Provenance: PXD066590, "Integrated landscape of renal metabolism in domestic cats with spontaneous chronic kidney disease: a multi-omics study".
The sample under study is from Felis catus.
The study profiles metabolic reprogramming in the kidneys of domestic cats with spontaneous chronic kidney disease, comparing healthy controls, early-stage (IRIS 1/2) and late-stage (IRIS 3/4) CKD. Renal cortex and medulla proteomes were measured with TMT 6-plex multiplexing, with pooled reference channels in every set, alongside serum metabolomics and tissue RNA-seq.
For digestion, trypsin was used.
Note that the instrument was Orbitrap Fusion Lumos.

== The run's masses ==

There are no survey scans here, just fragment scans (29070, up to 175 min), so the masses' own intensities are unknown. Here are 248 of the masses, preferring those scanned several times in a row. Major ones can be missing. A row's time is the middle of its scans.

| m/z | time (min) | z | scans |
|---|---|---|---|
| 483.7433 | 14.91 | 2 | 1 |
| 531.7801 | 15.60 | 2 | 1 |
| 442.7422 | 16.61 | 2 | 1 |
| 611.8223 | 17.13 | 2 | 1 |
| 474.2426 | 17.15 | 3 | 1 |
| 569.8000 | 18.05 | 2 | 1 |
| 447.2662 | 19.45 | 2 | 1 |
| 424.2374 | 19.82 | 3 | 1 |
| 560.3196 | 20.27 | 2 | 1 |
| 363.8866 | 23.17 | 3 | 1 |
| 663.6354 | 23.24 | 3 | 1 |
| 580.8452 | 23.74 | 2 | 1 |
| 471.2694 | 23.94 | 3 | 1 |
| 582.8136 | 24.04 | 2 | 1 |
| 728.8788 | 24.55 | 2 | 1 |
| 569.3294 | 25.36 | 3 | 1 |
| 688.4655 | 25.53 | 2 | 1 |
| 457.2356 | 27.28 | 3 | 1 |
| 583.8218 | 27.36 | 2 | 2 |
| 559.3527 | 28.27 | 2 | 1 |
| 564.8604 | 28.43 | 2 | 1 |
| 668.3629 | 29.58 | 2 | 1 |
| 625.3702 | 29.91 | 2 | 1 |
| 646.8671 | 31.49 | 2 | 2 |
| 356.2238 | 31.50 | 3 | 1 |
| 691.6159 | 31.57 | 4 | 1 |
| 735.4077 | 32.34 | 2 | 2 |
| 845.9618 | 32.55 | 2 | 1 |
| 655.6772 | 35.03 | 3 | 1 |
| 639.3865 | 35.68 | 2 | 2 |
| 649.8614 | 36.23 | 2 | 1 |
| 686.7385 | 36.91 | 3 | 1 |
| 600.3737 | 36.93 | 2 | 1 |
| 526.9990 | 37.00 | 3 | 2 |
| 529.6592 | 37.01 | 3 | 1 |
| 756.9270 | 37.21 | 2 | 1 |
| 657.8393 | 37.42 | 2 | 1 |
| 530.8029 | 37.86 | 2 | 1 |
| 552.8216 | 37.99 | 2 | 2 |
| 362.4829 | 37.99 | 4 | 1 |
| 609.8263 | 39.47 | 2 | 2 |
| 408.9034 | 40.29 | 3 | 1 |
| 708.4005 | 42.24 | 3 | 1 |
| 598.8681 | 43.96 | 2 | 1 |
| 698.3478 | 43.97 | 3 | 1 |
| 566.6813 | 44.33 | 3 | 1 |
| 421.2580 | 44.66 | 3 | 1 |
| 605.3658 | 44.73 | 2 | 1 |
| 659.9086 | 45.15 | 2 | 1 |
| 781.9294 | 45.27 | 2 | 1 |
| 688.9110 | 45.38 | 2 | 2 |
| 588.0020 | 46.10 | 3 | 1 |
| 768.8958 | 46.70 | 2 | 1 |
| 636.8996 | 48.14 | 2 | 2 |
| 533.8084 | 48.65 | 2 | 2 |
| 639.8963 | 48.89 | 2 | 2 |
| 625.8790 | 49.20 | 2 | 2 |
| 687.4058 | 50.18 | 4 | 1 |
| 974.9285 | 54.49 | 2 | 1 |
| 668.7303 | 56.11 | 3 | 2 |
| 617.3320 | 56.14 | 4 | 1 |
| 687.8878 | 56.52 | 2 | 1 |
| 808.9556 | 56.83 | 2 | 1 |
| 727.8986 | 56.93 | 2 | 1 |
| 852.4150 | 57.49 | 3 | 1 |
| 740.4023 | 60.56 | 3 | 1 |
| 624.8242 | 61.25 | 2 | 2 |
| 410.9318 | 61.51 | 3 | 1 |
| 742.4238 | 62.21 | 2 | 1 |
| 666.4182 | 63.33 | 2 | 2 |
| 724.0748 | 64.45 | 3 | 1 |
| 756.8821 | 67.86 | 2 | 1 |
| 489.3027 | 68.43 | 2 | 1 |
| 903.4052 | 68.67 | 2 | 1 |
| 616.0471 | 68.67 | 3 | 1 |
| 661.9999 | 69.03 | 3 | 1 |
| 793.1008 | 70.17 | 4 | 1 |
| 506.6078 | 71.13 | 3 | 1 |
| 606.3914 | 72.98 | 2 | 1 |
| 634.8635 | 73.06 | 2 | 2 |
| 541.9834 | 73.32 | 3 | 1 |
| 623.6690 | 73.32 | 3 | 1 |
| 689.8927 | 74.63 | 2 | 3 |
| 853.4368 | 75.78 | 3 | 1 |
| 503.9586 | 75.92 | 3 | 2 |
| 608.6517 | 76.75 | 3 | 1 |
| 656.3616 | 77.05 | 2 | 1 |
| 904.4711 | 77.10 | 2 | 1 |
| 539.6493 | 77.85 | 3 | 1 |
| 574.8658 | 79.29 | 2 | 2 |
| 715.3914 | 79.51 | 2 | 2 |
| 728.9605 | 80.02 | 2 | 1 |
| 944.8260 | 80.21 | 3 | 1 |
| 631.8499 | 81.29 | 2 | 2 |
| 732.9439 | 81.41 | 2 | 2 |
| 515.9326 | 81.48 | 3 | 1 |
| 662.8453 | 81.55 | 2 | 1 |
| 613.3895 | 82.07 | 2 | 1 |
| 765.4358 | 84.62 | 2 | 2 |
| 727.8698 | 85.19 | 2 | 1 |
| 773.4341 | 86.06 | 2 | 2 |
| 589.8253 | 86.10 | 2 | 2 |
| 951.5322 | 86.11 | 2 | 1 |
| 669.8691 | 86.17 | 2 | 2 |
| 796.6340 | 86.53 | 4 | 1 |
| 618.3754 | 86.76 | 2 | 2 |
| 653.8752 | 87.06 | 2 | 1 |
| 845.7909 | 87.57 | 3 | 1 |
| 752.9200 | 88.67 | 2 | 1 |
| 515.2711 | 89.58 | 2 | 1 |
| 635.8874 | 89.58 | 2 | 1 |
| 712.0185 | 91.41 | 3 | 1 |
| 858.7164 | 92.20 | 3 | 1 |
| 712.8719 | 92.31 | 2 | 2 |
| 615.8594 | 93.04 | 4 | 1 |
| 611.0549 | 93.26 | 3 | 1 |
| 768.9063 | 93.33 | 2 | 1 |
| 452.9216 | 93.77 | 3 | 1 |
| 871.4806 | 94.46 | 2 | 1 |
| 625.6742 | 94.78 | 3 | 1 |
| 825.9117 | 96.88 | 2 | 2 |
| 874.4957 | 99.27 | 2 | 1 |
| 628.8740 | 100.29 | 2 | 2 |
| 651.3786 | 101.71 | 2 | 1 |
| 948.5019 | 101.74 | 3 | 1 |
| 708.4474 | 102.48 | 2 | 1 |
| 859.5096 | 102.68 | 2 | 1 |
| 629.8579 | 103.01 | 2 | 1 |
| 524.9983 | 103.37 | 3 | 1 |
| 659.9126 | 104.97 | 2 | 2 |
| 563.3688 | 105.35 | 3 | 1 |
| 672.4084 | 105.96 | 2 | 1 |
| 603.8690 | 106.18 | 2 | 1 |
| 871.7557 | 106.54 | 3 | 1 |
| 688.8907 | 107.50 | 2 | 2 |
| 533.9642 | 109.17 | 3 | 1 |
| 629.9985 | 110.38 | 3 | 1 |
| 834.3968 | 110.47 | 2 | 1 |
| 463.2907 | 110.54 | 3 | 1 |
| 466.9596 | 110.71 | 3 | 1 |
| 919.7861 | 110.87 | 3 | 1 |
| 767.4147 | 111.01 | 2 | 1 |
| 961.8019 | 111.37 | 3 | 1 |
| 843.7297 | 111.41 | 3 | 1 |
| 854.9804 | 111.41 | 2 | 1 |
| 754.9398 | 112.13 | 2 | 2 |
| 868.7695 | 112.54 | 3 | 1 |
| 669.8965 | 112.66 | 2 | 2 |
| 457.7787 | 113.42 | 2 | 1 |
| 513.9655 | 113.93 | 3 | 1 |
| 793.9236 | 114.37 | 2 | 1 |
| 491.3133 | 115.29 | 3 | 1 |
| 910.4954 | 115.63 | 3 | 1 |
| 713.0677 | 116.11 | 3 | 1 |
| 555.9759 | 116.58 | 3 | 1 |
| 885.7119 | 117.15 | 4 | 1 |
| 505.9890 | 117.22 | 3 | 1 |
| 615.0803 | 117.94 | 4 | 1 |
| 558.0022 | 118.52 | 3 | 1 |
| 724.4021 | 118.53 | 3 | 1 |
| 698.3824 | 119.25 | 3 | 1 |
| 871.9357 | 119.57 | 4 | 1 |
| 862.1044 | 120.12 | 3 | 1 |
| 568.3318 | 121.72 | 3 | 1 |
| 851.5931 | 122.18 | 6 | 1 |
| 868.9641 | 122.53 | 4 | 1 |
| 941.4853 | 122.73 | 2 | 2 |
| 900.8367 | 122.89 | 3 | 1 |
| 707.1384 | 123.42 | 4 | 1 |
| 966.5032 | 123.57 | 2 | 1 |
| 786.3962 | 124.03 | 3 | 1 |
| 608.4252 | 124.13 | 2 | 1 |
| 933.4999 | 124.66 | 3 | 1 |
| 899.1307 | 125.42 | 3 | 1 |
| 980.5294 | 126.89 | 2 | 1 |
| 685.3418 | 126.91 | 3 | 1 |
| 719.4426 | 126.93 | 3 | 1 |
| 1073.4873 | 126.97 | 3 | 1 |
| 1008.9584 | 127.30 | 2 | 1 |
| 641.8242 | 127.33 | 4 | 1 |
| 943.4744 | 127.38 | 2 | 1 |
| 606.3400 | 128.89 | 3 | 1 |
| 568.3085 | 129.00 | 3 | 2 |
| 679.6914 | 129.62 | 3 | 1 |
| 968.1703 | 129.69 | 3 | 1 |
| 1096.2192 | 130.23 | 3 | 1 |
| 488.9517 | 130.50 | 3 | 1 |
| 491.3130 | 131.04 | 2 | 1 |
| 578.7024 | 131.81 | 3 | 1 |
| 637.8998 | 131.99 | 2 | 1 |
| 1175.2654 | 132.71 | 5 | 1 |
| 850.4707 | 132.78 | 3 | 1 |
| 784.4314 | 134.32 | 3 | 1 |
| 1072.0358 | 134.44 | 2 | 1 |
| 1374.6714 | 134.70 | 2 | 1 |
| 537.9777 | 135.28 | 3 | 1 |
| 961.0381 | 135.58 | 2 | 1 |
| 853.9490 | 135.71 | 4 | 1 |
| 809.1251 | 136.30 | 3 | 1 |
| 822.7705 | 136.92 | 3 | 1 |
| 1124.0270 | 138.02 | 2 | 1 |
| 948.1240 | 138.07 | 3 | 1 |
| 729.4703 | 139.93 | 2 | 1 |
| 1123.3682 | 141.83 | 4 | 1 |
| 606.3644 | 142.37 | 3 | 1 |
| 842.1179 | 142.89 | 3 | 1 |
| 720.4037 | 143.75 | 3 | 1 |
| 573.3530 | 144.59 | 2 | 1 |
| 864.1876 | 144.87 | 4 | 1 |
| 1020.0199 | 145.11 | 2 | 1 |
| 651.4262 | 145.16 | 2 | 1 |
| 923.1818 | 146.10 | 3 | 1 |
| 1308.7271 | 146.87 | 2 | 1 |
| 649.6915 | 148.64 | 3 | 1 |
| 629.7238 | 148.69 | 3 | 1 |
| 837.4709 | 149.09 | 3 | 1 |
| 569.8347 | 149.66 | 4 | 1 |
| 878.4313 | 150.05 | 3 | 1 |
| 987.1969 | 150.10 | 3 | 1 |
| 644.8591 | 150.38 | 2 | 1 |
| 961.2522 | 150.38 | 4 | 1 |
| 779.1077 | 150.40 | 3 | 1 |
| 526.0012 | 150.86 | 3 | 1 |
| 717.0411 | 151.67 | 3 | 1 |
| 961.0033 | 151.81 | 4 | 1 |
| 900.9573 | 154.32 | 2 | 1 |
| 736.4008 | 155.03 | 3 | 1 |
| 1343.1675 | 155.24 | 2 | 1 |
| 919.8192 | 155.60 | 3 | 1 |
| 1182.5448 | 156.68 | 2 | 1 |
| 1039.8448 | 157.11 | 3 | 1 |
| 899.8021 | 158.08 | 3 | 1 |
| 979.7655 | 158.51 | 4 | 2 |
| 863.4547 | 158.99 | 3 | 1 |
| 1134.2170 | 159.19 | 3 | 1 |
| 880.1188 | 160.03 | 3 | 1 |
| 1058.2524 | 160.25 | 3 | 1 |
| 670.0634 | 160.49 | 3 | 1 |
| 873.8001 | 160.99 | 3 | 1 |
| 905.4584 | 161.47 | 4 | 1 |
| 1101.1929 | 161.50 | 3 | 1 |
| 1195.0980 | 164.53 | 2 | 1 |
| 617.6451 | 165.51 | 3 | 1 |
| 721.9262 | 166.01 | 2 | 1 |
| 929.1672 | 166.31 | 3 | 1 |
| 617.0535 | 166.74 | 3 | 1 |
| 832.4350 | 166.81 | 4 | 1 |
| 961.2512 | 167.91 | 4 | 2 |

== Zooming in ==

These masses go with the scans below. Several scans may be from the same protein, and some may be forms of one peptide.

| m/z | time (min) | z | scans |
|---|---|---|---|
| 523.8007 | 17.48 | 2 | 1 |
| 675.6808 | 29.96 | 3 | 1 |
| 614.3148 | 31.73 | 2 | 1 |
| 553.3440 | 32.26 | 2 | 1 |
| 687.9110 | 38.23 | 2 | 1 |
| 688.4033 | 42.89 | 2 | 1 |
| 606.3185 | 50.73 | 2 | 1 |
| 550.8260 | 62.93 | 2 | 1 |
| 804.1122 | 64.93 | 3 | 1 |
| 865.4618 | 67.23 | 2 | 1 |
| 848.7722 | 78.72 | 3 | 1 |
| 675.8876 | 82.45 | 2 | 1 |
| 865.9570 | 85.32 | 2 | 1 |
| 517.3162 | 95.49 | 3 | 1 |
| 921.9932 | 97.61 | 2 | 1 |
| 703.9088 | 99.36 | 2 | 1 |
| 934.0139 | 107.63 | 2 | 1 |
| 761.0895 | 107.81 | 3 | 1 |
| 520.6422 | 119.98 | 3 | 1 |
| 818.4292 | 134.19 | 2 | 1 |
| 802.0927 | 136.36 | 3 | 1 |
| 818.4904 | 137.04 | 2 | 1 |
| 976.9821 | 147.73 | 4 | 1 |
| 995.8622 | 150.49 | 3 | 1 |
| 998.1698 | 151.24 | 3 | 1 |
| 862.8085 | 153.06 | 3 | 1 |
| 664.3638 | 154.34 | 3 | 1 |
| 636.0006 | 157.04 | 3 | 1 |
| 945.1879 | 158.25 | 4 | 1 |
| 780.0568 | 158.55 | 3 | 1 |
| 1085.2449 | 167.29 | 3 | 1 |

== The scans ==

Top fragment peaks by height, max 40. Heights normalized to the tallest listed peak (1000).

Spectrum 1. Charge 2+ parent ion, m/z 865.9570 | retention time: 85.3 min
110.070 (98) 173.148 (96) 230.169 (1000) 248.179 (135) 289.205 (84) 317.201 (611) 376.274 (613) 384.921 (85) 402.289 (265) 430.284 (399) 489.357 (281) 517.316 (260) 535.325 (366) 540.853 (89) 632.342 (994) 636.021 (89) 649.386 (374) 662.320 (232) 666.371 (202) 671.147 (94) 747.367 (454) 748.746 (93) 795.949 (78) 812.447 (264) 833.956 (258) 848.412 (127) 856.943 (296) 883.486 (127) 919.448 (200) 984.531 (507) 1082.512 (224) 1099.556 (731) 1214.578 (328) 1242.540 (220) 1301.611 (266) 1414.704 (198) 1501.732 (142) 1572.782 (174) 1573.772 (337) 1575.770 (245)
Best hit: [+229.1629]-SISN[+0.9840]DTAYC[+57.0215]IK[+229.1629]
Estimated probability: 0.99
Also possible: -
Marked peaks: 230.169 (whole tag); 289.205 (a1+); 317.201 (b1+); 376.274 (y1+); 402.289 (a2+); 430.284 (b2+); 489.357 (y2+); 517.316 (b3+); 632.342 (b4+); 649.386 (y3+); 747.367 (b5+); 812.447 (y4+); 848.412 (b6+); 856.943 (parent-H2O++); 883.486 (y5+); 919.448 (b7+); 984.531 (y6+); 1082.512 (b8+); 1099.556 (y7+); 1214.578 (y8+); 1242.540 (b9+); 1301.611 (y9+); 1414.704 (y10+)

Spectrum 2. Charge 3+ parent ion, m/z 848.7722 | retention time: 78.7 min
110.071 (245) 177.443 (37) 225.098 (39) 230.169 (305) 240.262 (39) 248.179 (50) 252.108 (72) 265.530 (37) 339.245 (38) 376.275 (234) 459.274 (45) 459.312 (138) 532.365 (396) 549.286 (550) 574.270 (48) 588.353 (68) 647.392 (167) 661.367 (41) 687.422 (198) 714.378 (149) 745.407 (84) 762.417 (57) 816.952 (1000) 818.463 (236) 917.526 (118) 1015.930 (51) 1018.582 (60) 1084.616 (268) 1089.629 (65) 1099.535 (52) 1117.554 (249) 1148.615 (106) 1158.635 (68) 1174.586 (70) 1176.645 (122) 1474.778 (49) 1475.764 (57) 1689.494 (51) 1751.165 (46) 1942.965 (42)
Best hit: [+229.1629]-STIGVMVTASHNPEEDN[+0.9840]GVK[+229.1629]
Estimated probability: 0.99
Also possible: -
Marked peaks: 110.071 (immonium H); 225.098 (int(SH)); 230.169 (whole tag); 252.108 (int(HN)); 376.275 (y1+); 532.365 (y3+); 588.353 (b4+); 647.392 (y4+); 687.422 (b5+); 714.378 (b12++); 762.417 (y5+); 818.463 (b6+); 917.526 (b7+); 1018.582 (b8+); 1099.535 (y8-H2O+); 1117.554 (y8+); 1158.635 (b10-H2O+); 1176.645 (b10+)

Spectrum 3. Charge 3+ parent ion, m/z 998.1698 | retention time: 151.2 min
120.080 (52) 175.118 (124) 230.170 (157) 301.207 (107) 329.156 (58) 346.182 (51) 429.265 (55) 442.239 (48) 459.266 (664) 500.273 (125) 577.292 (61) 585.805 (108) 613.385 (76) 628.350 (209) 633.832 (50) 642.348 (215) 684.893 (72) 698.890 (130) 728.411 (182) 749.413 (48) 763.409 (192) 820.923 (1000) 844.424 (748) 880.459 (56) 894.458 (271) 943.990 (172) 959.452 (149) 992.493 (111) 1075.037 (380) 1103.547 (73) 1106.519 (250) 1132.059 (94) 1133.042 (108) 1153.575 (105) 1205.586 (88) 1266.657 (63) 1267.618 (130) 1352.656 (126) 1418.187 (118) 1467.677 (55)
Best hit: [+229.1629]-AQALDRDGNLIEDFVFDGGVGDIGNR
Estimated probability: 0.99
Also possible: -
Marked peaks: 120.080 (immonium F); 175.118 (y1+); 230.170 (whole tag); 301.207 (b1+); 329.156 (y3-NH3+); 346.182 (y3+); 429.265 (b2+); 442.239 (y4-NH3+); 459.266 (y4+); 500.273 (b7++); 577.292 (b9-NH3++); 585.805 (b9++); 613.385 (b4+); 633.832 (b10-NH3++); 642.348 (b10++); 698.890 (b11++); 728.411 (b5+); 763.409 (b12++); 820.923 (b13++); 844.424 (y9+); 894.458 (b14++); 943.990 (b15++); 959.452 (y10+); 992.493 (parent-NH3+++); 1075.037 (b17++); 1103.547 (b18++); 1106.519 (y11+); 1132.059 (b19++); 1133.042 (y21++); 1153.575 (b9-NH3+); 1205.586 (y12+); 1266.657 (b10-NH3+); 1267.618 (b22++); 1352.656 (y13+); 1467.677 (y14+)

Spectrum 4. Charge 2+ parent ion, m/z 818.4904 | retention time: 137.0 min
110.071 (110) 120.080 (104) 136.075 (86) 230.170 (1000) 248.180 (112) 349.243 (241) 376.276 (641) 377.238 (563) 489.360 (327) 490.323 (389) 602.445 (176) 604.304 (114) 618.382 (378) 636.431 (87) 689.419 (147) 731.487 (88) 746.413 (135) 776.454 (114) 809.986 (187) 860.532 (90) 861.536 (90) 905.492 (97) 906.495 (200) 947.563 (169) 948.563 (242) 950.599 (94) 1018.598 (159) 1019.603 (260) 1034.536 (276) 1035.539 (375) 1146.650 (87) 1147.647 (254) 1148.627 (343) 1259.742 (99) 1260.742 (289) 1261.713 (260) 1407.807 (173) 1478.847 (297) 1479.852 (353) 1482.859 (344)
Best hit: [+229.1629]-FLQASEELLK[+229.1629]
Estimated probability: 0.99
Also possible: -
Marked peaks: 120.080 (immonium F); 230.170 (whole tag); 349.243 (a1+); 376.276 (y1+); 377.238 (b1+); 489.360 (y2+); 490.323 (b2+); 602.445 (y3+); 618.382 (b3+); 689.419 (b4+); 731.487 (y4+); 776.454 (b5+); 860.532 (y5+); 861.536 (y5+ isotope); 905.492 (b6+); 947.563 (y6+); 1018.598 (y7+); 1034.536 (b7+); 1146.650 (y8+); 1259.742 (y9+)

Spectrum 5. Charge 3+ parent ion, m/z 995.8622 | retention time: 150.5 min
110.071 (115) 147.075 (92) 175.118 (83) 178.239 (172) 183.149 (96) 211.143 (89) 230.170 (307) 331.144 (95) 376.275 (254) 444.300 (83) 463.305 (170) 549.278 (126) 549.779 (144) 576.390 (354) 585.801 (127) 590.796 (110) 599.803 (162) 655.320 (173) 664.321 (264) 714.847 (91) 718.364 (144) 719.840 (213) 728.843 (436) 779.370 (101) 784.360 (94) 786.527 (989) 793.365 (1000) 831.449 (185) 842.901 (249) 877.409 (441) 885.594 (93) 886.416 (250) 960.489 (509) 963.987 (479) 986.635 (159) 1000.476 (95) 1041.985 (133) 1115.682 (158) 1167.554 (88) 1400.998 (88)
Best hit: [+229.1629]-MEEVLEHTEEEVSVETVPILSK[+229.1629]
Estimated probability: 0.99
Also possible: -
Marked peaks: 110.071 (immonium H); 183.149 (int(PI-CO)); 211.143 (int(PI)); 230.170 (whole tag); 376.275 (y1+); 463.305 (y2+); 549.278 (b7++); 549.779 (b7++ isotope); 576.390 (y3+); 590.796 (b8-H2O++); 599.803 (b8++); 655.320 (b9-H2O++); 664.321 (b9++); 718.364 (b4+); 719.840 (b10-H2O++); 728.843 (b10++); 784.360 (b11-H2O++); 786.527 (y5+); 793.365 (b11++); 831.449 (b5+); 842.901 (b12++); 877.409 (b13-H2O++); 885.594 (y6+); 886.416 (b13++); 960.489 (b6+); 986.635 (y7+); 1000.476 (b15++); 1041.985 (b16-H2O++); 1115.682 (y8+)

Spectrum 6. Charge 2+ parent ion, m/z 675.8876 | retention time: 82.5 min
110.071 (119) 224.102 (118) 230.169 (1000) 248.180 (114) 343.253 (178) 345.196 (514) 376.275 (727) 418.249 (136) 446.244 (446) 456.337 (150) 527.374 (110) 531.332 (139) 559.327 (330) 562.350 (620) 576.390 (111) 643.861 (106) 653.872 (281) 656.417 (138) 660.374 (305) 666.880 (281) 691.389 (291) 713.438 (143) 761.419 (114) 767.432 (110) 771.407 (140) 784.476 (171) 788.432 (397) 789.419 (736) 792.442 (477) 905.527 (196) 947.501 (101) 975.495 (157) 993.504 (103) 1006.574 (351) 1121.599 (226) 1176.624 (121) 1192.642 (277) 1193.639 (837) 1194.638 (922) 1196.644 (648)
Best hit: [+229.1629]-DTITEWK[+229.1629]
Estimated probability: 0.99
Also possible: -
Marked peaks: 230.169 (whole tag); 345.196 (b1+); 376.275 (y1+); 418.249 (a2+); 446.244 (b2+); 531.332 (a3+); 559.327 (b3+); 562.350 (y2+); 660.374 (b4+); 666.880 (parent-H2O++); 691.389 (y3+); 761.419 (a5+); 771.407 (b5-H2O+); 789.419 (b5+); 792.442 (y4+); 905.527 (y5+); 947.501 (a6+); 975.495 (b6+); 1006.574 (y6+)

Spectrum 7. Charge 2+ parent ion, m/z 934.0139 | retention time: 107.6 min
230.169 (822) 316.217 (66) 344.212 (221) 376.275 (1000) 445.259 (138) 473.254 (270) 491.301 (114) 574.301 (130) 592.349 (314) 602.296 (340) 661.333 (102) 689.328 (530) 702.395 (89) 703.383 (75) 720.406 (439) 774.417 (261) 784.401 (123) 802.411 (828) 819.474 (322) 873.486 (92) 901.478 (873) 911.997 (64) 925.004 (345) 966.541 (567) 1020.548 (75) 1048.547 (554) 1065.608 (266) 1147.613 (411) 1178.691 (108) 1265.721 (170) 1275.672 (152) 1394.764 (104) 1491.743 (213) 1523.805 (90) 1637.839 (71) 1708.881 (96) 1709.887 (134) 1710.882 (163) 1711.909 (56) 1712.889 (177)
Best hit: [+229.1629]-NEESLVFVQTDK[+229.1629]
Estimated probability: 0.99
Also possible: -
Marked peaks: 230.169 (whole tag); 316.217 (a1+); 344.212 (b1+); 376.275 (y1+); 445.259 (a2+); 473.254 (b2+); 491.301 (y2+); 574.301 (a3+); 592.349 (y3+); 602.296 (b3+); 661.333 (a4+); 689.328 (b4+); 702.395 (y4-H2O+); 703.383 (y4-NH3+); 720.406 (y4+); 774.417 (a5+); 784.401 (b5-H2O+); 802.411 (b5+); 819.474 (y5+); 873.486 (a6+); 901.478 (b6+); 925.004 (parent-H2O++); 966.541 (y6+); 1020.548 (a7+); 1048.547 (b7+); 1065.608 (y7+); 1147.613 (b8+); 1178.691 (y8+); 1265.721 (y9+); 1275.672 (b9+); 1394.764 (y10+); 1491.743 (b11+); 1523.805 (y11+)

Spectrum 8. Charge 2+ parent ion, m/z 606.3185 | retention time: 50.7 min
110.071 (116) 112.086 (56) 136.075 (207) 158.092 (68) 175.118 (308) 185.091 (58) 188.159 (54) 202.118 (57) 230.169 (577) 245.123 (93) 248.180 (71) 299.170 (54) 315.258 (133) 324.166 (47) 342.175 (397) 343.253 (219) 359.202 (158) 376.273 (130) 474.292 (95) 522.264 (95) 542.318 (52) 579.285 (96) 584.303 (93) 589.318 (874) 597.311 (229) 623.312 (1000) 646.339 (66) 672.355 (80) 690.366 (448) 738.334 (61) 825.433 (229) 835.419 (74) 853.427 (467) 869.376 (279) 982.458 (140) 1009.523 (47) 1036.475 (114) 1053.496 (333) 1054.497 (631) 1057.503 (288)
Best hit: [+229.1629]-LMDTYPSR
Estimated probability: 0.99
Also possible: -
Marked peaks: 112.086 (immonium R-NH3); 136.075 (immonium Y); 158.092 (y1-NH3+); 175.118 (y1+); 185.091 (int(PS)); 230.169 (whole tag); 245.123 (y2-NH3+); 315.258 (a1+); 342.175 (y3-NH3+); 343.253 (b1+); 359.202 (y3+); 474.292 (b2+); 522.264 (y4+); 589.318 (b3+); 597.311 (parent-H2O++); 623.312 (y5+); 672.355 (b4-H2O+); 690.366 (b4+); 738.334 (y6+); 825.433 (a5+); 835.419 (b5-H2O+); 853.427 (b5+); 869.376 (y7+)

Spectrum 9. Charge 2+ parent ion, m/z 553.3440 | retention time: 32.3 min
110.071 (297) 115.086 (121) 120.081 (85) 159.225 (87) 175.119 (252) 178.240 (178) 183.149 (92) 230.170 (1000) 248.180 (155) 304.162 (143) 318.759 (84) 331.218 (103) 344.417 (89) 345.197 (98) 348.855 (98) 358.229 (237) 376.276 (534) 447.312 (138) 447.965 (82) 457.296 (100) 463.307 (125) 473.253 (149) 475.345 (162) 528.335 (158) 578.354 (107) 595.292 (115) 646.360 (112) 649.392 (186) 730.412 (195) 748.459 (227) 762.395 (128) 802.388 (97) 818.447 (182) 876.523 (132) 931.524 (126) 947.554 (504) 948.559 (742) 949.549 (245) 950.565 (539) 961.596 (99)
Best hit: [+229.1629]-GAVAMAK[+229.1629]
Estimated probability: 0.99
Also possible: -
Marked peaks: 230.170 (whole tag); 358.229 (b2+); 376.276 (y1+); 447.312 (y2+); 457.296 (b3+); 528.335 (b4+); 578.354 (y3+); 649.392 (y4+); 730.412 (b6+); 748.459 (y5+)

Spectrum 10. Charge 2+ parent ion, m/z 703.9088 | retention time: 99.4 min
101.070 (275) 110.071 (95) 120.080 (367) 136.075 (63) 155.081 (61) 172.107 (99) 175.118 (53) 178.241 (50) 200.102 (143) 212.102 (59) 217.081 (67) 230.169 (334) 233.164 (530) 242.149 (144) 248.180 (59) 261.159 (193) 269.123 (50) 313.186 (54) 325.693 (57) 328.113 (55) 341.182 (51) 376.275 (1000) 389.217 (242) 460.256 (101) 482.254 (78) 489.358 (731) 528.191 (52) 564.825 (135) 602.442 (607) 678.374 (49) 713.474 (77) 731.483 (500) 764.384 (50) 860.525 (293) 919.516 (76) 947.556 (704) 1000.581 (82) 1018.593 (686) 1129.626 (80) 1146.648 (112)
Relative to scan 4, the neutral mass is about 229.16 Da lighter. Shared peaks include that scan's y1+, y2+, y3+, y4+, y5+, y6+, y7+ and y8+. Moved by the same mass: that scan's b2+ to 261.159, b3+ to 389.217, b4+ to 460.256.
Best hit: FLQASEELLK[+229.1629]
Estimated probability: 0.99
Also possible: -
Marked peaks: 101.070 (immonium Q); 120.080 (immonium F); 172.107 (int(QA-CO)); 200.102 (int(QA)); 217.081 (int(SE)); 230.169 (whole tag); 233.164 (a2+); 242.149 (int(LQ)); 261.159 (b2+); 313.186 (int(LQA)); 376.275 (y1+); 389.217 (b3+); 460.256 (b4+); 489.358 (y2+); 564.825 (y8-H2O++); 602.442 (y3+); 713.474 (y4-H2O+); 731.483 (y4+); 860.525 (y5+); 947.556 (y6+); 1000.581 (y7-H2O+); 1018.593 (y7+); 1129.626 (y8-NH3+); 1146.648 (y8+)

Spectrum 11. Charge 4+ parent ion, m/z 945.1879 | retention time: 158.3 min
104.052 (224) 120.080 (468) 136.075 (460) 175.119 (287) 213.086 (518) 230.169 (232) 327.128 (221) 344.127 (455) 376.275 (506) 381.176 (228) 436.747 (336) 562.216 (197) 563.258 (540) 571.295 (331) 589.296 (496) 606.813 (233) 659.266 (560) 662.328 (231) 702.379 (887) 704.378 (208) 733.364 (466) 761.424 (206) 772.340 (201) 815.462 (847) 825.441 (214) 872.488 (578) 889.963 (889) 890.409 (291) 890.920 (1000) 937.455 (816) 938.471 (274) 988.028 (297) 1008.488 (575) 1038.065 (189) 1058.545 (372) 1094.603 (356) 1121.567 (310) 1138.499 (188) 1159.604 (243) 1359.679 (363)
Best hit: none found

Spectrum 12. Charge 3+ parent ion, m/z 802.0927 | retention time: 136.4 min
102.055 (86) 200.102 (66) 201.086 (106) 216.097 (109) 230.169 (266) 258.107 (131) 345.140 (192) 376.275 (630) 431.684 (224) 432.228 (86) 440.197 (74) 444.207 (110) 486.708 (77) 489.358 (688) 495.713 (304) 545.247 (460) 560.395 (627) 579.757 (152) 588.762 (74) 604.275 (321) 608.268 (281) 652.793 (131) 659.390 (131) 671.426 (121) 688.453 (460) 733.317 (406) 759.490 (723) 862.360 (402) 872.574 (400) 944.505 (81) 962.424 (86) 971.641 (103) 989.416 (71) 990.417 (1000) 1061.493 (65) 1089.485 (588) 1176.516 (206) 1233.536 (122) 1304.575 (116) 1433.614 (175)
Best hit: [+229.1629]-SDGDEEQVSGAEVIAQALK[+229.1629]
Estimated probability: 0.99
Also possible: -
Marked peaks: 102.055 (immonium E); 200.102 (int(AQ)); 201.086 (int(AE)); 216.097 (int(SGA)); 230.169 (whole tag); 258.107 (int(EQ)); 345.140 (int(SGAE)); 376.275 (y1+); 432.228 (b2+); 444.207 (int(EQVS)); 489.358 (y2+); 560.395 (y3+); 604.275 (b4+); 671.426 (y4-NH3+); 688.453 (y4+); 733.317 (b5+); 759.490 (y5+); 862.360 (b6+); 872.574 (y6+); 962.424 (a7+); 971.641 (y7+); 990.417 (b7+); 1061.493 (a8+); 1089.485 (b8+); 1176.516 (b9+); 1233.536 (b10+); 1304.575 (b11+); 1433.614 (b12+)

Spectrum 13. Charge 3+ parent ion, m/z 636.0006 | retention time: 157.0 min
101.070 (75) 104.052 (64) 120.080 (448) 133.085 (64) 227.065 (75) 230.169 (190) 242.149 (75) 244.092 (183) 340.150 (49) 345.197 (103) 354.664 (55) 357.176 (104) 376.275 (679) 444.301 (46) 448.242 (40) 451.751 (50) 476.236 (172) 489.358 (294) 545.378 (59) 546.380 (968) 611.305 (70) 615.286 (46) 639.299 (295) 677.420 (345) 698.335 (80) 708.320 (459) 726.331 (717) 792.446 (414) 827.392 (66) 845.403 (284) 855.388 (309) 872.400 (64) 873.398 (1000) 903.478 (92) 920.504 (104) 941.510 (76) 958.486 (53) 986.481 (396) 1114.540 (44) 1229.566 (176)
Best hit: [+229.1629]-DMYSFLQDMGLK[+229.1629]
Estimated probability: 0.99
Also possible: -
Marked peaks: 101.070 (immonium Q); 104.052 (immonium M); 120.080 (immonium F); 230.169 (whole tag); 242.149 (int(LQ)); 244.092 (int(QD)); 345.197 (b1+); 357.176 (int(LQD)); 376.275 (y1+); 448.242 (a2+); 451.751 (y6-H2O++); 476.236 (b2+); 489.358 (y2+); 546.380 (y3+); 611.305 (a3+); 639.299 (b3+); 677.420 (y4+); 698.335 (a4+); 708.320 (b4-H2O+); 726.331 (b4+); 792.446 (y5+); 845.403 (a5+); 855.388 (b5-H2O+); 873.398 (b5+); 903.478 (y6-NH3+); 920.504 (y6+); 958.486 (a6+); 986.481 (b6+); 1114.540 (b7+); 1229.566 (b8+)

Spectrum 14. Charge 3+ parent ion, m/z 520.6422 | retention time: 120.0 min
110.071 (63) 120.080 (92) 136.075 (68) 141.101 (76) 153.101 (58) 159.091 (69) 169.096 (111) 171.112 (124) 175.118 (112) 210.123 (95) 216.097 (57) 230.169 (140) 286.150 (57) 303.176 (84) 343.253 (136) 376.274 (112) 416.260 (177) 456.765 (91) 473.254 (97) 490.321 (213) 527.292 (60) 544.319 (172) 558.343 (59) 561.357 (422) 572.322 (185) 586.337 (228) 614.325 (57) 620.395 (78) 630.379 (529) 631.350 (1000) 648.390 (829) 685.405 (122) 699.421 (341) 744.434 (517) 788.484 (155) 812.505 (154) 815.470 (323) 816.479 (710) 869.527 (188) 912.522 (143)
Best hit: [+229.1629]-LFASPAISQLQR
Estimated probability: 0.99
Also possible: -
Marked peaks: 120.080 (immonium F); 141.101 (int(PA-CO)); 169.096 (int(PA)); 175.118 (y1+); 216.097 (int(SQ)); 230.169 (whole tag); 286.150 (y2-NH3+); 303.176 (y2+); 343.253 (b1+); 416.260 (y3+); 456.765 (y8++); 490.321 (b2+); 527.292 (y4-NH3+); 544.319 (y4+); 561.357 (b3+); 614.325 (y5-NH3+); 620.395 (a4+); 630.379 (b4-H2O+); 631.350 (y5+); 648.390 (b4+); 744.434 (y6+); 788.484 (a6+); 815.470 (y7+); 816.479 (b6+); 912.522 (y8+)

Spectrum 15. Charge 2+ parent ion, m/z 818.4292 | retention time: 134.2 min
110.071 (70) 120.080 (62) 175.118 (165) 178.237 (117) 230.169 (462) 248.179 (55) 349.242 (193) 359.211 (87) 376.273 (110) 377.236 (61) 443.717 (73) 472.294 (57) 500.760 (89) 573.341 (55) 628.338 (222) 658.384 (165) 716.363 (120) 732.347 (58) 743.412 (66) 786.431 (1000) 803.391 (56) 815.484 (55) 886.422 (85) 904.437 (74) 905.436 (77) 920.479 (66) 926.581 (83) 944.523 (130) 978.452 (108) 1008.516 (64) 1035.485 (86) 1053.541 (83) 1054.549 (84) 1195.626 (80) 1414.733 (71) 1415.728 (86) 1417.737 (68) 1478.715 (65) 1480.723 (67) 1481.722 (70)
Best hit: [+229.1629]-EIEDFDGLEALR
Estimated probability: 0.90
Also possible: -
Marked peaks: 120.080 (immonium F); 175.118 (y1+); 230.169 (whole tag); 359.211 (b1+); 472.294 (b2+); 573.341 (a3+); 658.384 (y6+); 716.363 (b4+); 920.479 (y8+); 978.452 (b6+); 1035.485 (b7+)

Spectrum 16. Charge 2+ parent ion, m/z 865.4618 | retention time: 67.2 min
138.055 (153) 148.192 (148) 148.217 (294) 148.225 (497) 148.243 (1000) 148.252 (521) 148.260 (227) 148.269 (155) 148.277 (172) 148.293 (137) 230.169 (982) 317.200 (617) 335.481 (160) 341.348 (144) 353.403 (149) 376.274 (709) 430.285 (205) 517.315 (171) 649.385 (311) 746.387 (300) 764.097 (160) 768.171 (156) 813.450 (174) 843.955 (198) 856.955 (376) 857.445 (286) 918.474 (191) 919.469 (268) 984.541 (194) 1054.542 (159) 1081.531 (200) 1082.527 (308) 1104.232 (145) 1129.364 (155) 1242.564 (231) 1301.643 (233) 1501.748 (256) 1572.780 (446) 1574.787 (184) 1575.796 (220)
Compared with scan 1, the neutral mass is about 0.99 Da lighter. The peaks in common include scan 1's b1+, b2+, b3+, y1+, y3+ and y6+. Moved by the same mass: that scan's b5+ to 746.387, b7+ to 918.474, b8+ to 1081.531.
Best hit: [+229.1629]-SISNDTAYC[+57.0215]IK[+229.1629]
Estimated probability: 0.99
Also possible: -
Marked peaks: 230.169 (whole tag); 317.200 (b1+); 376.274 (y1+); 430.285 (b2+); 517.315 (b3+); 649.385 (y3+); 746.387 (b5+); 856.955 (parent-NH3++); 918.474 (b7+); 984.541 (y6+); 1081.531 (b8+); 1082.527 (y7-NH3+)

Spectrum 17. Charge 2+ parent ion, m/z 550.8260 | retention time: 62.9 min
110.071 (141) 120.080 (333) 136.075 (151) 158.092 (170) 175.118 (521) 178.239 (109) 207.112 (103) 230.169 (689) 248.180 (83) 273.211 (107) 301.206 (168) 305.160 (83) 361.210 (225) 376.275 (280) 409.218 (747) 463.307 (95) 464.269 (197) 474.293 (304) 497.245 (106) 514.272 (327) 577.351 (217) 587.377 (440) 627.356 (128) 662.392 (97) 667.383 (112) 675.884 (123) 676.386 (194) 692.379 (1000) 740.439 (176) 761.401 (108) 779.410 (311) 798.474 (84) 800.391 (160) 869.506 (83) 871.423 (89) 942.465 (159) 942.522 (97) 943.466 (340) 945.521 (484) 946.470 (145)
Best hit: [+229.1629]-MLLPGGAGR
Estimated probability: 0.99
Also possible: -
Marked peaks: 158.092 (y1-NH3+); 175.118 (y1+); 230.169 (whole tag); 361.210 (b1+); 474.293 (b2+); 497.245 (y6-NH3+); 514.272 (y6+); 587.377 (b3+); 627.356 (y7+); 740.439 (y8+); 798.474 (b6+); 869.506 (b7+)

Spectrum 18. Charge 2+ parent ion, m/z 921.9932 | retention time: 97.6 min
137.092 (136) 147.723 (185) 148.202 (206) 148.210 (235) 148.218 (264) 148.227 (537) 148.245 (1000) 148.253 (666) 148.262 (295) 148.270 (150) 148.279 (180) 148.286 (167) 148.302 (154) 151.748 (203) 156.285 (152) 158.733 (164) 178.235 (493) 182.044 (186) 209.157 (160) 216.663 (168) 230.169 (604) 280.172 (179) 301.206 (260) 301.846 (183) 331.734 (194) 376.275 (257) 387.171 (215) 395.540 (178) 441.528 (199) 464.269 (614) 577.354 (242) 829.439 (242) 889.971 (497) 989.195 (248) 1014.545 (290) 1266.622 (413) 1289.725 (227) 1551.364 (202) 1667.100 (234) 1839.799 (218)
Best hit: [+229.1629]-AYIHDFQEFSK[+229.1629]
Estimated probability: 0.99
Also possible: -
Marked peaks: 230.169 (whole tag); 301.206 (b1+); 376.275 (y1+); 464.269 (b2+); 577.354 (b3+); 829.439 (b5+); 1014.545 (y6+); 1266.622 (y8+)

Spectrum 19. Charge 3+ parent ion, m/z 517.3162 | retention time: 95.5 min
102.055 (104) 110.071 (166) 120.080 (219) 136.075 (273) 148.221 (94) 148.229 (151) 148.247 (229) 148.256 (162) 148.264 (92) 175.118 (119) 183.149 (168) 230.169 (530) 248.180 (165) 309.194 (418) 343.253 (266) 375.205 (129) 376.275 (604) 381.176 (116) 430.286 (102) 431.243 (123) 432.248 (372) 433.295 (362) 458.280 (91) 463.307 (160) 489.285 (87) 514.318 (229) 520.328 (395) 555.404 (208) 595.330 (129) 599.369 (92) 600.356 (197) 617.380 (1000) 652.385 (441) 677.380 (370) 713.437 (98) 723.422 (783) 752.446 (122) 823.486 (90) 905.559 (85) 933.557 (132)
Best hit: [+229.1629]-LPPDAPLPGSK[+229.1629]
Estimated probability: 0.99
Also possible: -
Marked peaks: 230.169 (whole tag); 309.194 (y4++); 343.253 (b1+); 376.275 (y1+); 381.176 (int(PPDA)); 463.307 (y2+); 520.328 (y3+); 599.369 (y4-H2O+); 600.356 (y4-NH3+); 617.380 (y4+); 652.385 (b4+); 713.437 (y5-NH3+); 723.422 (b5+); 905.559 (a7+); 933.557 (b7+)

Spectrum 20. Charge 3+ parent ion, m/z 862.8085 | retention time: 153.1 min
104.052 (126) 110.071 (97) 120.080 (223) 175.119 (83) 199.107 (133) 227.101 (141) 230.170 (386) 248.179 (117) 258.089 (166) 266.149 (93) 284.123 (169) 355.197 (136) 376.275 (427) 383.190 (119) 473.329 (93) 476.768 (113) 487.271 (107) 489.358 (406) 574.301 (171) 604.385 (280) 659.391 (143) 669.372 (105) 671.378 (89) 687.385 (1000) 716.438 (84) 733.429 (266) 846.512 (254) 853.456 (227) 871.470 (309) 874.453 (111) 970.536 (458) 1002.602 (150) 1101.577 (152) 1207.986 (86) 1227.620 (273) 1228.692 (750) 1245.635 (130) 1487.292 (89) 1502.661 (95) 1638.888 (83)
Best hit: [+229.1629]-EQSLPSVMGSIPEGVLEDIK[+229.1629]
Estimated probability: 0.99
Also possible: -
Marked peaks: 104.052 (immonium M); 199.107 (int(PE-CO)); 227.101 (int(PE)); 230.170 (whole tag); 284.123 (int(PEG)); 355.197 (int(GSIP)); 376.275 (y1+); 383.190 (int(PEGV)); 487.271 (b2+); 489.358 (y2+); 574.301 (b3+); 604.385 (y3+); 659.391 (a4+); 669.372 (b4-H2O+); 687.385 (b4+); 733.429 (y4+); 846.512 (y5+); 853.456 (b6-H2O+); 871.470 (b6+); 970.536 (b7+); 1002.602 (y7+); 1101.577 (b8+); 1227.620 (b10-H2O+); 1228.692 (y9+); 1245.635 (b10+)

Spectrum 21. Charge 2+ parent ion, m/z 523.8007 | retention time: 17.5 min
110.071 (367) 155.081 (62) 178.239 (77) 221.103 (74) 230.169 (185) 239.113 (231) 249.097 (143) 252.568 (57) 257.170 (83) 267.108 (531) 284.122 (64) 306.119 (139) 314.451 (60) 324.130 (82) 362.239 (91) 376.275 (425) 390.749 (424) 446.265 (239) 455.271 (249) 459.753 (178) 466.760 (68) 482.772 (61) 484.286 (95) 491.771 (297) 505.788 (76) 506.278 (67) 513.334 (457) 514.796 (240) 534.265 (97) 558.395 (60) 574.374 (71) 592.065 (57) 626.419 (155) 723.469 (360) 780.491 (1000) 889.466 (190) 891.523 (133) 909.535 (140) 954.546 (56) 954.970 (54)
Best hit: HEGPLHK[+229.1629]
Estimated probability: 0.99
Also possible: -
Marked peaks: 110.071 (immonium H); 155.081 (int(GP)); 230.169 (whole tag); 239.113 (a2+); 249.097 (b2-H2O+); 267.108 (b2+); 284.122 (int(EGP)); 306.119 (b3-H2O+); 324.130 (b3+); 362.239 (y4++); 376.275 (y1+); 390.749 (y5++); 446.265 (y6-H2O++); 455.271 (y6++); 513.334 (y2+); 514.796 (parent-H2O++); 534.265 (b5+); 626.419 (y3+); 723.469 (y4+); 780.491 (y5+); 891.523 (y6-H2O+); 909.535 (y6+)

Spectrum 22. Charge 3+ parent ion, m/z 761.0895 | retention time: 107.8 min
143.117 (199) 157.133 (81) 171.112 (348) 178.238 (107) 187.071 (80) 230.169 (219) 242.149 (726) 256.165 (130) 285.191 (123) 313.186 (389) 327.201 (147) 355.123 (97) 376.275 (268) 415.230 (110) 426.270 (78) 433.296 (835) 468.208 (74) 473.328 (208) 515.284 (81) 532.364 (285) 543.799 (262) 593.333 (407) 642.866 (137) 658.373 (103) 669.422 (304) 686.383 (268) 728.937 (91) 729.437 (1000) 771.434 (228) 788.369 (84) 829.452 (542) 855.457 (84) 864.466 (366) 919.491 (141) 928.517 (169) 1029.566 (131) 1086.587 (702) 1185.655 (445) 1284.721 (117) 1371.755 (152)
Best hit: AVAALQGEGLSVVGTVC[+57.0215]HVGK[+229.1629]
Estimated probability: 0.99
Also possible: -
Marked peaks: 143.117 (a2+); 171.112 (b2+); 187.071 (int(GE)); 230.169 (whole tag); 242.149 (b3+); 256.165 (int(AAL)); 285.191 (a4+); 313.186 (b4+); 376.275 (y1+); 415.230 (y5++); 426.270 (b5+); 433.296 (y2+); 515.284 (y7++); 532.364 (y3+); 543.799 (y8++); 593.333 (y9++); 642.866 (y10++); 669.422 (y4+); 686.383 (y11++); 771.434 (y13++); 829.452 (y5+); 855.457 (y15-H2O++); 864.466 (y15++); 919.491 (y16-H2O++); 928.517 (y6+); 1029.566 (y7+); 1086.587 (y8+); 1185.655 (y9+); 1284.721 (y10+); 1371.755 (y11+)

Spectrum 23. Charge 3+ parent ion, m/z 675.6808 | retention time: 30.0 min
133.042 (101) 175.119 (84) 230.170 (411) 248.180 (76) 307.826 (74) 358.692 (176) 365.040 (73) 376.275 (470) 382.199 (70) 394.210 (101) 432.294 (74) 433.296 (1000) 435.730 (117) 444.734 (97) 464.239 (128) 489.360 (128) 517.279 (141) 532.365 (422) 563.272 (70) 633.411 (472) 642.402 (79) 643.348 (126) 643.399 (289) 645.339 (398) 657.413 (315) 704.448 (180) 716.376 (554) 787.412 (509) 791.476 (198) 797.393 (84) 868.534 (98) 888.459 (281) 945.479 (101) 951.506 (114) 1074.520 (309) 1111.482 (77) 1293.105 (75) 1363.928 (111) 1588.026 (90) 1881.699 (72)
Best hit: [+229.1629]-ESAQAATGEC[+57.0215]SATVGK[+229.1629]
Estimated probability: 0.99
Also possible: -
Marked peaks: 133.042 (immonium C(cam)); 230.170 (whole tag); 376.275 (y1+); 433.296 (y2+); 517.279 (b3+); 532.365 (y3+); 633.411 (y4+); 645.339 (b4+); 704.448 (y5+); 716.376 (b5+); 787.412 (b6+); 791.476 (y6+); 888.459 (b7+); 945.479 (b8+); 951.506 (y7+); 1074.520 (b9+)

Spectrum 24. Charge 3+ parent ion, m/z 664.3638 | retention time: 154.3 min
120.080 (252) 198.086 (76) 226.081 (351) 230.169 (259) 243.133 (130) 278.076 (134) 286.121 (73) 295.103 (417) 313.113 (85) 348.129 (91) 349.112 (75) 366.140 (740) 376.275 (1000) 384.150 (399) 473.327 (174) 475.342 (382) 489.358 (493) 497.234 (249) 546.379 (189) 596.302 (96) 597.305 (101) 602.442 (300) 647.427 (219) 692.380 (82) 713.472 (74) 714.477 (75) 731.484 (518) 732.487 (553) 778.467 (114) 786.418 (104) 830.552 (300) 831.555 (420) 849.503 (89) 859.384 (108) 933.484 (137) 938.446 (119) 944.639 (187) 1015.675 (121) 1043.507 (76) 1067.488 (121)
Best hit: LEEMINELAVAMTAVK[+229.1629]
Estimated probability: 0.99
Also possible: -
Marked peaks: 230.169 (whole tag); 243.133 (b2+); 376.275 (y1+); 475.342 (y2+); 546.379 (y3+); 647.427 (y4+); 778.467 (y5+); 849.503 (y6+); 859.384 (b7+); 1043.507 (b9+)

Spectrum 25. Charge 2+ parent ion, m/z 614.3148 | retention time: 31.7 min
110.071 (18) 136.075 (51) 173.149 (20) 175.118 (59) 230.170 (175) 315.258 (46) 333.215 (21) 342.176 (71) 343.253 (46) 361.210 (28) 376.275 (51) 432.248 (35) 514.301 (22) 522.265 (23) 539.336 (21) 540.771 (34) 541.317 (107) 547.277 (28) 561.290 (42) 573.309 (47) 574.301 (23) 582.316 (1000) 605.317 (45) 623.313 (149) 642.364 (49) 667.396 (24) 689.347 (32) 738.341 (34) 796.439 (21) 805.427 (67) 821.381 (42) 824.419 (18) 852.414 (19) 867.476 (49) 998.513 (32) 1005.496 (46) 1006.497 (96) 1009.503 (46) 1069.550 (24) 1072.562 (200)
Against scan 8, this peptide measures about 15.99 Da heavier. Shared peaks include that scan's b1+, y1+, y4+, y5+ and y6+. Moved by the same mass: scan 8's b3+ to 605.317.
Best hit: [+229.1629]-LM[+15.9949]DTYPSR
Estimated probability: 0.99
Also possible: -
Marked peaks: 136.075 (immonium Y); 175.118 (y1+); 230.170 (whole tag); 315.258 (a1+); 342.176 (y3-NH3+); 343.253 (b1+); 522.265 (y4+); 541.317 (b3-CH4SO+); 582.316 (parent-CH4SO++); 605.317 (b3+); 623.313 (y5+); 642.364 (b4-CH4SO+); 738.341 (y6+); 805.427 (b5-CH4SO+); 821.381 (y7-CH4SO+)

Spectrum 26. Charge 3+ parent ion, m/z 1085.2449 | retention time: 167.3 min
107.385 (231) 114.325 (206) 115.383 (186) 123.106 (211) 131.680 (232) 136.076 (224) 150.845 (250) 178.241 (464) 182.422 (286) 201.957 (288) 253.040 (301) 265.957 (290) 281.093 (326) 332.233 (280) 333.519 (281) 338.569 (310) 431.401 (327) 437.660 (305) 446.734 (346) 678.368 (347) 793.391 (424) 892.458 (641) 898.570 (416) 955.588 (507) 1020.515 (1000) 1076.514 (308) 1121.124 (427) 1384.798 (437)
Best hit: [+229.1629]-YAVDDVQYADEIASVLTSQGPSVLLTLR isolated at M+1
Estimated probability: 0.90
Also possible: -
Marked peaks: 136.076 (immonium Y); 678.368 (b4+); 793.391 (b5+); 892.458 (b6+); 898.570 (y8+); 955.588 (y9+); 1020.515 (b7+); 1384.798 (y13+)

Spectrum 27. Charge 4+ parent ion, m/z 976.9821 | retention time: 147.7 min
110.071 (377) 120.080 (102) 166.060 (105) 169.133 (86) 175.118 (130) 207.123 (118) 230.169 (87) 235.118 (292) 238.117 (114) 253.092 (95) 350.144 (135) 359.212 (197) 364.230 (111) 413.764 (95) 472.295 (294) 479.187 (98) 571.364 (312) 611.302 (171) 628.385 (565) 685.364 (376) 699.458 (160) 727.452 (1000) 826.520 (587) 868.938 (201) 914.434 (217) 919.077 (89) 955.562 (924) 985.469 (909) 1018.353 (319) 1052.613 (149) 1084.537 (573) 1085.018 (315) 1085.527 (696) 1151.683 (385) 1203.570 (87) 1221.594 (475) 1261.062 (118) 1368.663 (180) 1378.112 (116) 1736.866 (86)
Best hit: [+229.1629]-EIVGVVEPVPHDETYC[+57.0215]DPASLFHVANDYSFIR
Estimated probability: 0.99
Also possible: -
Marked peaks: 110.071 (immonium H); 120.080 (immonium F); 175.118 (y1+); 207.123 (int(PH-CO)); 230.169 (whole tag); 235.118 (int(PH)); 253.092 (int(HD)); 350.144 (int(PHD)); 359.212 (b1+); 472.295 (b2+); 479.187 (int(PHDE)); 571.364 (b3+); 611.302 (y10++); 628.385 (b4+); 685.364 (y5+); 699.458 (a5+); 727.452 (b5+); 826.520 (b6+); 868.938 (y15++); 914.434 (y7+); 955.562 (b7+); 985.469 (y8+); 1052.613 (b8+); 1084.537 (y9+); 1085.018 (b17++); 1085.527 (b17++ isotope); 1151.683 (b9+); 1221.594 (y10+); 1368.663 (y11+); 1736.866 (y15+)

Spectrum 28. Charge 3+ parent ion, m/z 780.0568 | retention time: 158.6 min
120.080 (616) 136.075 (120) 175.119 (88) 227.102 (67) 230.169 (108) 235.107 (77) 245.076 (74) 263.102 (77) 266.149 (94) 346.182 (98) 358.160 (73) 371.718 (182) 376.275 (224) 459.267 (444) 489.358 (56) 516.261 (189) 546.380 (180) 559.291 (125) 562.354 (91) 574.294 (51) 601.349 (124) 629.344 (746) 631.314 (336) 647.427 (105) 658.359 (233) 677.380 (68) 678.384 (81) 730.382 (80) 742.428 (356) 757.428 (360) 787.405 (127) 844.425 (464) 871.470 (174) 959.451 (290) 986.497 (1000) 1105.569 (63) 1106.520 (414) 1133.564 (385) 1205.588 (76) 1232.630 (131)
Against scan 3, this peptide measures about 654.34 Da lighter. Recurring here: that scan's y1+, y3+, y4+, y9+, y10+, y11+ and y12+.
Best hit: [+229.1629]-DGNLIEDFVFDGGVGDIGNR
Estimated probability: 0.99
Also possible: -
Marked peaks: 120.080 (immonium F); 175.119 (y1+); 230.169 (whole tag); 235.107 (int(DF-CO)); 245.076 (int(ED)); 263.102 (int(DF)); 346.182 (y3+); 358.160 (int(IED)); 459.267 (y4+); 516.261 (b3+); 574.294 (y5+); 601.349 (a4+); 629.344 (b4+); 631.314 (y6+); 730.382 (y7+); 742.428 (b5+); 787.405 (y8+); 844.425 (y9+); 871.470 (b6+); 959.451 (y10+); 986.497 (b7+); 1105.569 (a8+); 1106.520 (y11+); 1133.564 (b8+); 1205.588 (y12+); 1232.630 (b9+)

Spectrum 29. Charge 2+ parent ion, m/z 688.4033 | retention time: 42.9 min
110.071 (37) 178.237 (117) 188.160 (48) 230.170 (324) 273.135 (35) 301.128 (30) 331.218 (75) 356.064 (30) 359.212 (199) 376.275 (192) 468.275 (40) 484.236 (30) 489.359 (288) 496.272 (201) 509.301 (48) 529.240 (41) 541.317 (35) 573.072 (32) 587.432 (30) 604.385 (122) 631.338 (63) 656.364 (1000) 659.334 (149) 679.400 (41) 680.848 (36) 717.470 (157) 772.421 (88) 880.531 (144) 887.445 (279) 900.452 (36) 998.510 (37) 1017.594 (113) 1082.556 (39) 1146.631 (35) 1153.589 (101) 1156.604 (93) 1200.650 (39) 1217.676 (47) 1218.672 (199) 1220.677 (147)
Best hit: [+229.1629]-Q[+0.9840]HYIDLK[+229.1629]
Estimated probability: 0.99
Also possible: -
Marked peaks: 110.071 (immonium H); 230.170 (whole tag); 273.135 (int(HY-CO)); 301.128 (int(HY)); 331.218 (a1+); 359.212 (b1+); 376.275 (y1+); 468.275 (a2+); 489.359 (y2+); 496.272 (b2+); 509.301 (y6++); 529.240 (int(HYID)); 604.385 (y3+); 631.338 (a3+); 659.334 (b3+); 679.400 (parent-H2O++); 717.470 (y4+); 772.421 (b4+); 880.531 (y5+); 887.445 (b5+); 1017.594 (y6+)

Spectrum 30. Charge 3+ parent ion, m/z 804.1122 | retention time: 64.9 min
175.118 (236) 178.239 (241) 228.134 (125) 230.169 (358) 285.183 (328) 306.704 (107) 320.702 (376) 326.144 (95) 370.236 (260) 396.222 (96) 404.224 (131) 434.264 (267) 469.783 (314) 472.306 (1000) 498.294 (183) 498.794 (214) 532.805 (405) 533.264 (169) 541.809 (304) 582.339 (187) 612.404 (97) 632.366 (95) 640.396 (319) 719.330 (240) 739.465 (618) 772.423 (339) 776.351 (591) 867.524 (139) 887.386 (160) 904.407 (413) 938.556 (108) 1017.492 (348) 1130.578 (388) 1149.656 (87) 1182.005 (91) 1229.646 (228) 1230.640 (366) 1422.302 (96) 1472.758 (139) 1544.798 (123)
Best hit: [+229.1629]-KNPAVQAGSVVLLQGGEETQR
Estimated probability: 0.55
Also possible: K[+229.1629]NPAVQAGSVVLLQGGEETQR, probability 0.45
Positional isomers that this scan does not fully resolve.
Marked peaks for the first candidate: 175.118 (y1+); 228.134 (int(VQ)); 230.169 (whole tag); 285.183 (b3++); 320.702 (b4++); 370.236 (b5++); 396.222 (int(PAVQ)); 404.224 (y3+); 434.264 (b6++); 469.783 (b7++); 472.306 (b2+); 498.294 (b8++); 498.794 (b8++ isotope); 532.805 (b9-H2O++); 533.264 (y4+); 541.809 (b9++); 582.339 (b10-H2O++); 612.404 (a4+); 632.366 (b11-NH3++); 640.396 (b4+); 719.330 (y6+); 739.465 (b5+); 776.351 (y7+); 867.524 (b6+); 887.386 (y8-NH3+); 904.407 (y8+); 938.556 (b7+); 1017.492 (y9+); 1130.578 (y10+); 1229.646 (y11+); 1472.758 (y14+)

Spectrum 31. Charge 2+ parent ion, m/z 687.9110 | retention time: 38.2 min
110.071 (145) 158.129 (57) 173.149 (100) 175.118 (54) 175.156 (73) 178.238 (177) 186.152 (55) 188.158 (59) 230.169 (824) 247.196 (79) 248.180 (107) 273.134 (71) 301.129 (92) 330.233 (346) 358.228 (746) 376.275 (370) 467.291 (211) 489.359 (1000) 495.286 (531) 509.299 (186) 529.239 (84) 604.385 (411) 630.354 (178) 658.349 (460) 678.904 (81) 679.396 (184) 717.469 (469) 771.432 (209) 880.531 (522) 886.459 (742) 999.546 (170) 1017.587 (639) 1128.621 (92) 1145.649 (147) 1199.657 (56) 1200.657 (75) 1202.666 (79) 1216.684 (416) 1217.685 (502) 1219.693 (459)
Against scan 29, this peptide measures about 0.98 Da lighter. The peaks in common include that scan's y1+, y2+, y3+, y4+, y5+, y6+ and y6++. Shifted by that mass: scan 29's b1+ to 358.228, b2+ to 495.286, b3+ to 658.349, b4+ to 771.432, b5+ to 886.459.
Best hit: [+229.1629]-QHYIDLK[+229.1629]
Estimated probability: 0.99
Also possible: -
Marked peaks: 110.071 (immonium H); 230.169 (whole tag); 273.134 (int(HY-CO)); 301.129 (int(HY)); 330.233 (a1+); 358.228 (b1+); 376.275 (y1+); 467.291 (a2+); 489.359 (y2+); 495.286 (b2+); 509.299 (y6++); 529.239 (int(HYID)); 604.385 (y3+); 630.354 (a3+); 658.349 (b3+); 678.904 (parent-H2O++); 679.396 (parent-NH3++); 717.469 (y4+); 771.432 (b4+); 880.531 (y5+); 886.459 (b5+); 999.546 (b6+); 1017.587 (y6+)

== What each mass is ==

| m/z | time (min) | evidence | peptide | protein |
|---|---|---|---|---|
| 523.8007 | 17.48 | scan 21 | HEGPLHK[+229.1629] | ACE2 |
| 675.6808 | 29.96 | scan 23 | [+229.1629]-ESAQAATGEC[+57.0215]SATVGK[+229.1629] | KNG1 |
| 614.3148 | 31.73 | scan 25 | [+229.1629]-LM[+15.9949]DTYPSR | ACE2 |
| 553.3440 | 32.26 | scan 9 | [+229.1629]-GAVAMAK[+229.1629] | RANGAP1 |
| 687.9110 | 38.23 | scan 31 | [+229.1629]-QHYIDLK[+229.1629] | NME2 |
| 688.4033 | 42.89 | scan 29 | [+229.1629]-Q[+0.9840]HYIDLK[+229.1629] | NME2 |
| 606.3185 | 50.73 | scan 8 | [+229.1629]-LMDTYPSR | ACE2 |
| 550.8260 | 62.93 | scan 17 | [+229.1629]-MLLPGGAGR | OLFML1 |
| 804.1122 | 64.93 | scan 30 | [+229.1629]-KNPAVQAGSVVLLQGGEETQR (site uncertain) | PEPD |
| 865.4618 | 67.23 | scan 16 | [+229.1629]-SISNDTAYC[+57.0215]IK[+229.1629] | LACTB2 |
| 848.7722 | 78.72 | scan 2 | [+229.1629]-STIGVMVTASHNPEEDN[+0.9840]GVK[+229.1629] | PGM3 |
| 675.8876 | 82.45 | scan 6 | [+229.1629]-DTITEWK[+229.1629] | A2M |
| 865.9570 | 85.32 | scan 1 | [+229.1629]-SISN[+0.9840]DTAYC[+57.0215]IK[+229.1629] | LACTB2 |
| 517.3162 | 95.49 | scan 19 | [+229.1629]-LPPDAPLPGSK[+229.1629] | TBC1D10A |
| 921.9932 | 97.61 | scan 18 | [+229.1629]-AYIHDFQEFSK[+229.1629] | OLFML1 |
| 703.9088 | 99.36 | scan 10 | FLQASEELLK[+229.1629] | NME2 |
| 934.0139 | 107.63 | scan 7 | [+229.1629]-NEESLVFVQTDK[+229.1629] | A2M |
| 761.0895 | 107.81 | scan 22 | AVAALQGEGLSVVGTVC[+57.0215]HVGK[+229.1629] | Dehydrogenase/reductase SDR family member 4 (A0ABI7ZW35) |
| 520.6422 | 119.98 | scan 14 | [+229.1629]-LFASPAISQLQR | A2M |
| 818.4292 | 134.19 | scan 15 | [+229.1629]-EIEDFDGLEALR | RANGAP1 |
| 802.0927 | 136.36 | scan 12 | [+229.1629]-SDGDEEQVSGAEVIAQALK[+229.1629] | HACL1 |
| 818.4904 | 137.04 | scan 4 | [+229.1629]-FLQASEELLK[+229.1629] | NME2 |
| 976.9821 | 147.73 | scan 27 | [+229.1629]-EIVGVVEPVPHDETYC[+57.0215]DPASLFHVANDYSFIR | ACE2 |
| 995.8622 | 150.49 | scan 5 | [+229.1629]-MEEVLEHTEEEVSVETVPILSK[+229.1629] | AKAP12 |
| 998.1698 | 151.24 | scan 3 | [+229.1629]-AQALDRDGNLIEDFVFDGGVGDIGNR | L2HGDH |
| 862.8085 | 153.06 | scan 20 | [+229.1629]-EQSLPSVMGSIPEGVLEDIK[+229.1629] | ACTR10 |
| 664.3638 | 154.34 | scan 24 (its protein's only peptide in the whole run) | LEEMINELAVAMTAVK[+229.1629] | TMED2 (rests on one peptide) |
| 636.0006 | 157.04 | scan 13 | [+229.1629]-DMYSFLQDMGLK[+229.1629] | A2M |
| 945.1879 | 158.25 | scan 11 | no label | - |
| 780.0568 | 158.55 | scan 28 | [+229.1629]-DGNLIEDFVFDGGVGDIGNR | L2HGDH |
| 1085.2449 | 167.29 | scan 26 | [+229.1629]-YAVDDVQYADEIASVLTSQGPSVLLTLR isolated at M+1 | PEPD |

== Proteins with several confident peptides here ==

- Scans 3 and 28: 2 peptides of L-2-hydroxyglutarate dehydrogenase, mitochondrial (L2HGDH, A0ABI7WK43). These scans cover residues 412-437 of its 469 residues.
- Scans 4, 10, 29 and 31: 2 peptides of Nucleoside diphosphate kinase (NME2, A0ABI7Y4P9). These scans cover residues 40-56 of its 152 residues.
- Scans 6, 7, 13 and 14: 4 peptides of Alpha-2-macroglobulin (A2M, A0ABI7YCN6). These scans cover residues 113-124, 656-667, 694-705 and 752-758 of its 1464 residues.
- Scans 8, 21, 25 and 27: 3 peptides of Angiotensin-converting enzyme 2 (ACE2, Q56H28). These scans cover residues 248-255, 483-514 and 535-541 of its 805 residues.
- Scans 9 and 15: 2 peptides of Ran-GTPase activating protein 1 C-terminal domain-containing protein (RANGAP1, A0ABI8AEX2). These scans cover residues 78-89 and 286-292 of its 621 residues.
- Scans 17 and 18: 2 peptides of Olfactomedin-like domain-containing protein (OLFML1, A0ABI7ZG61). These scans cover residues 54-64 and 304-312 of its 456 residues.
- Scans 26 and 30: 2 peptides of Xaa-Pro dipeptidase (PEPD, A0ABI7X461). These scans cover residues 36-56 and 121-148 of its 467 residues.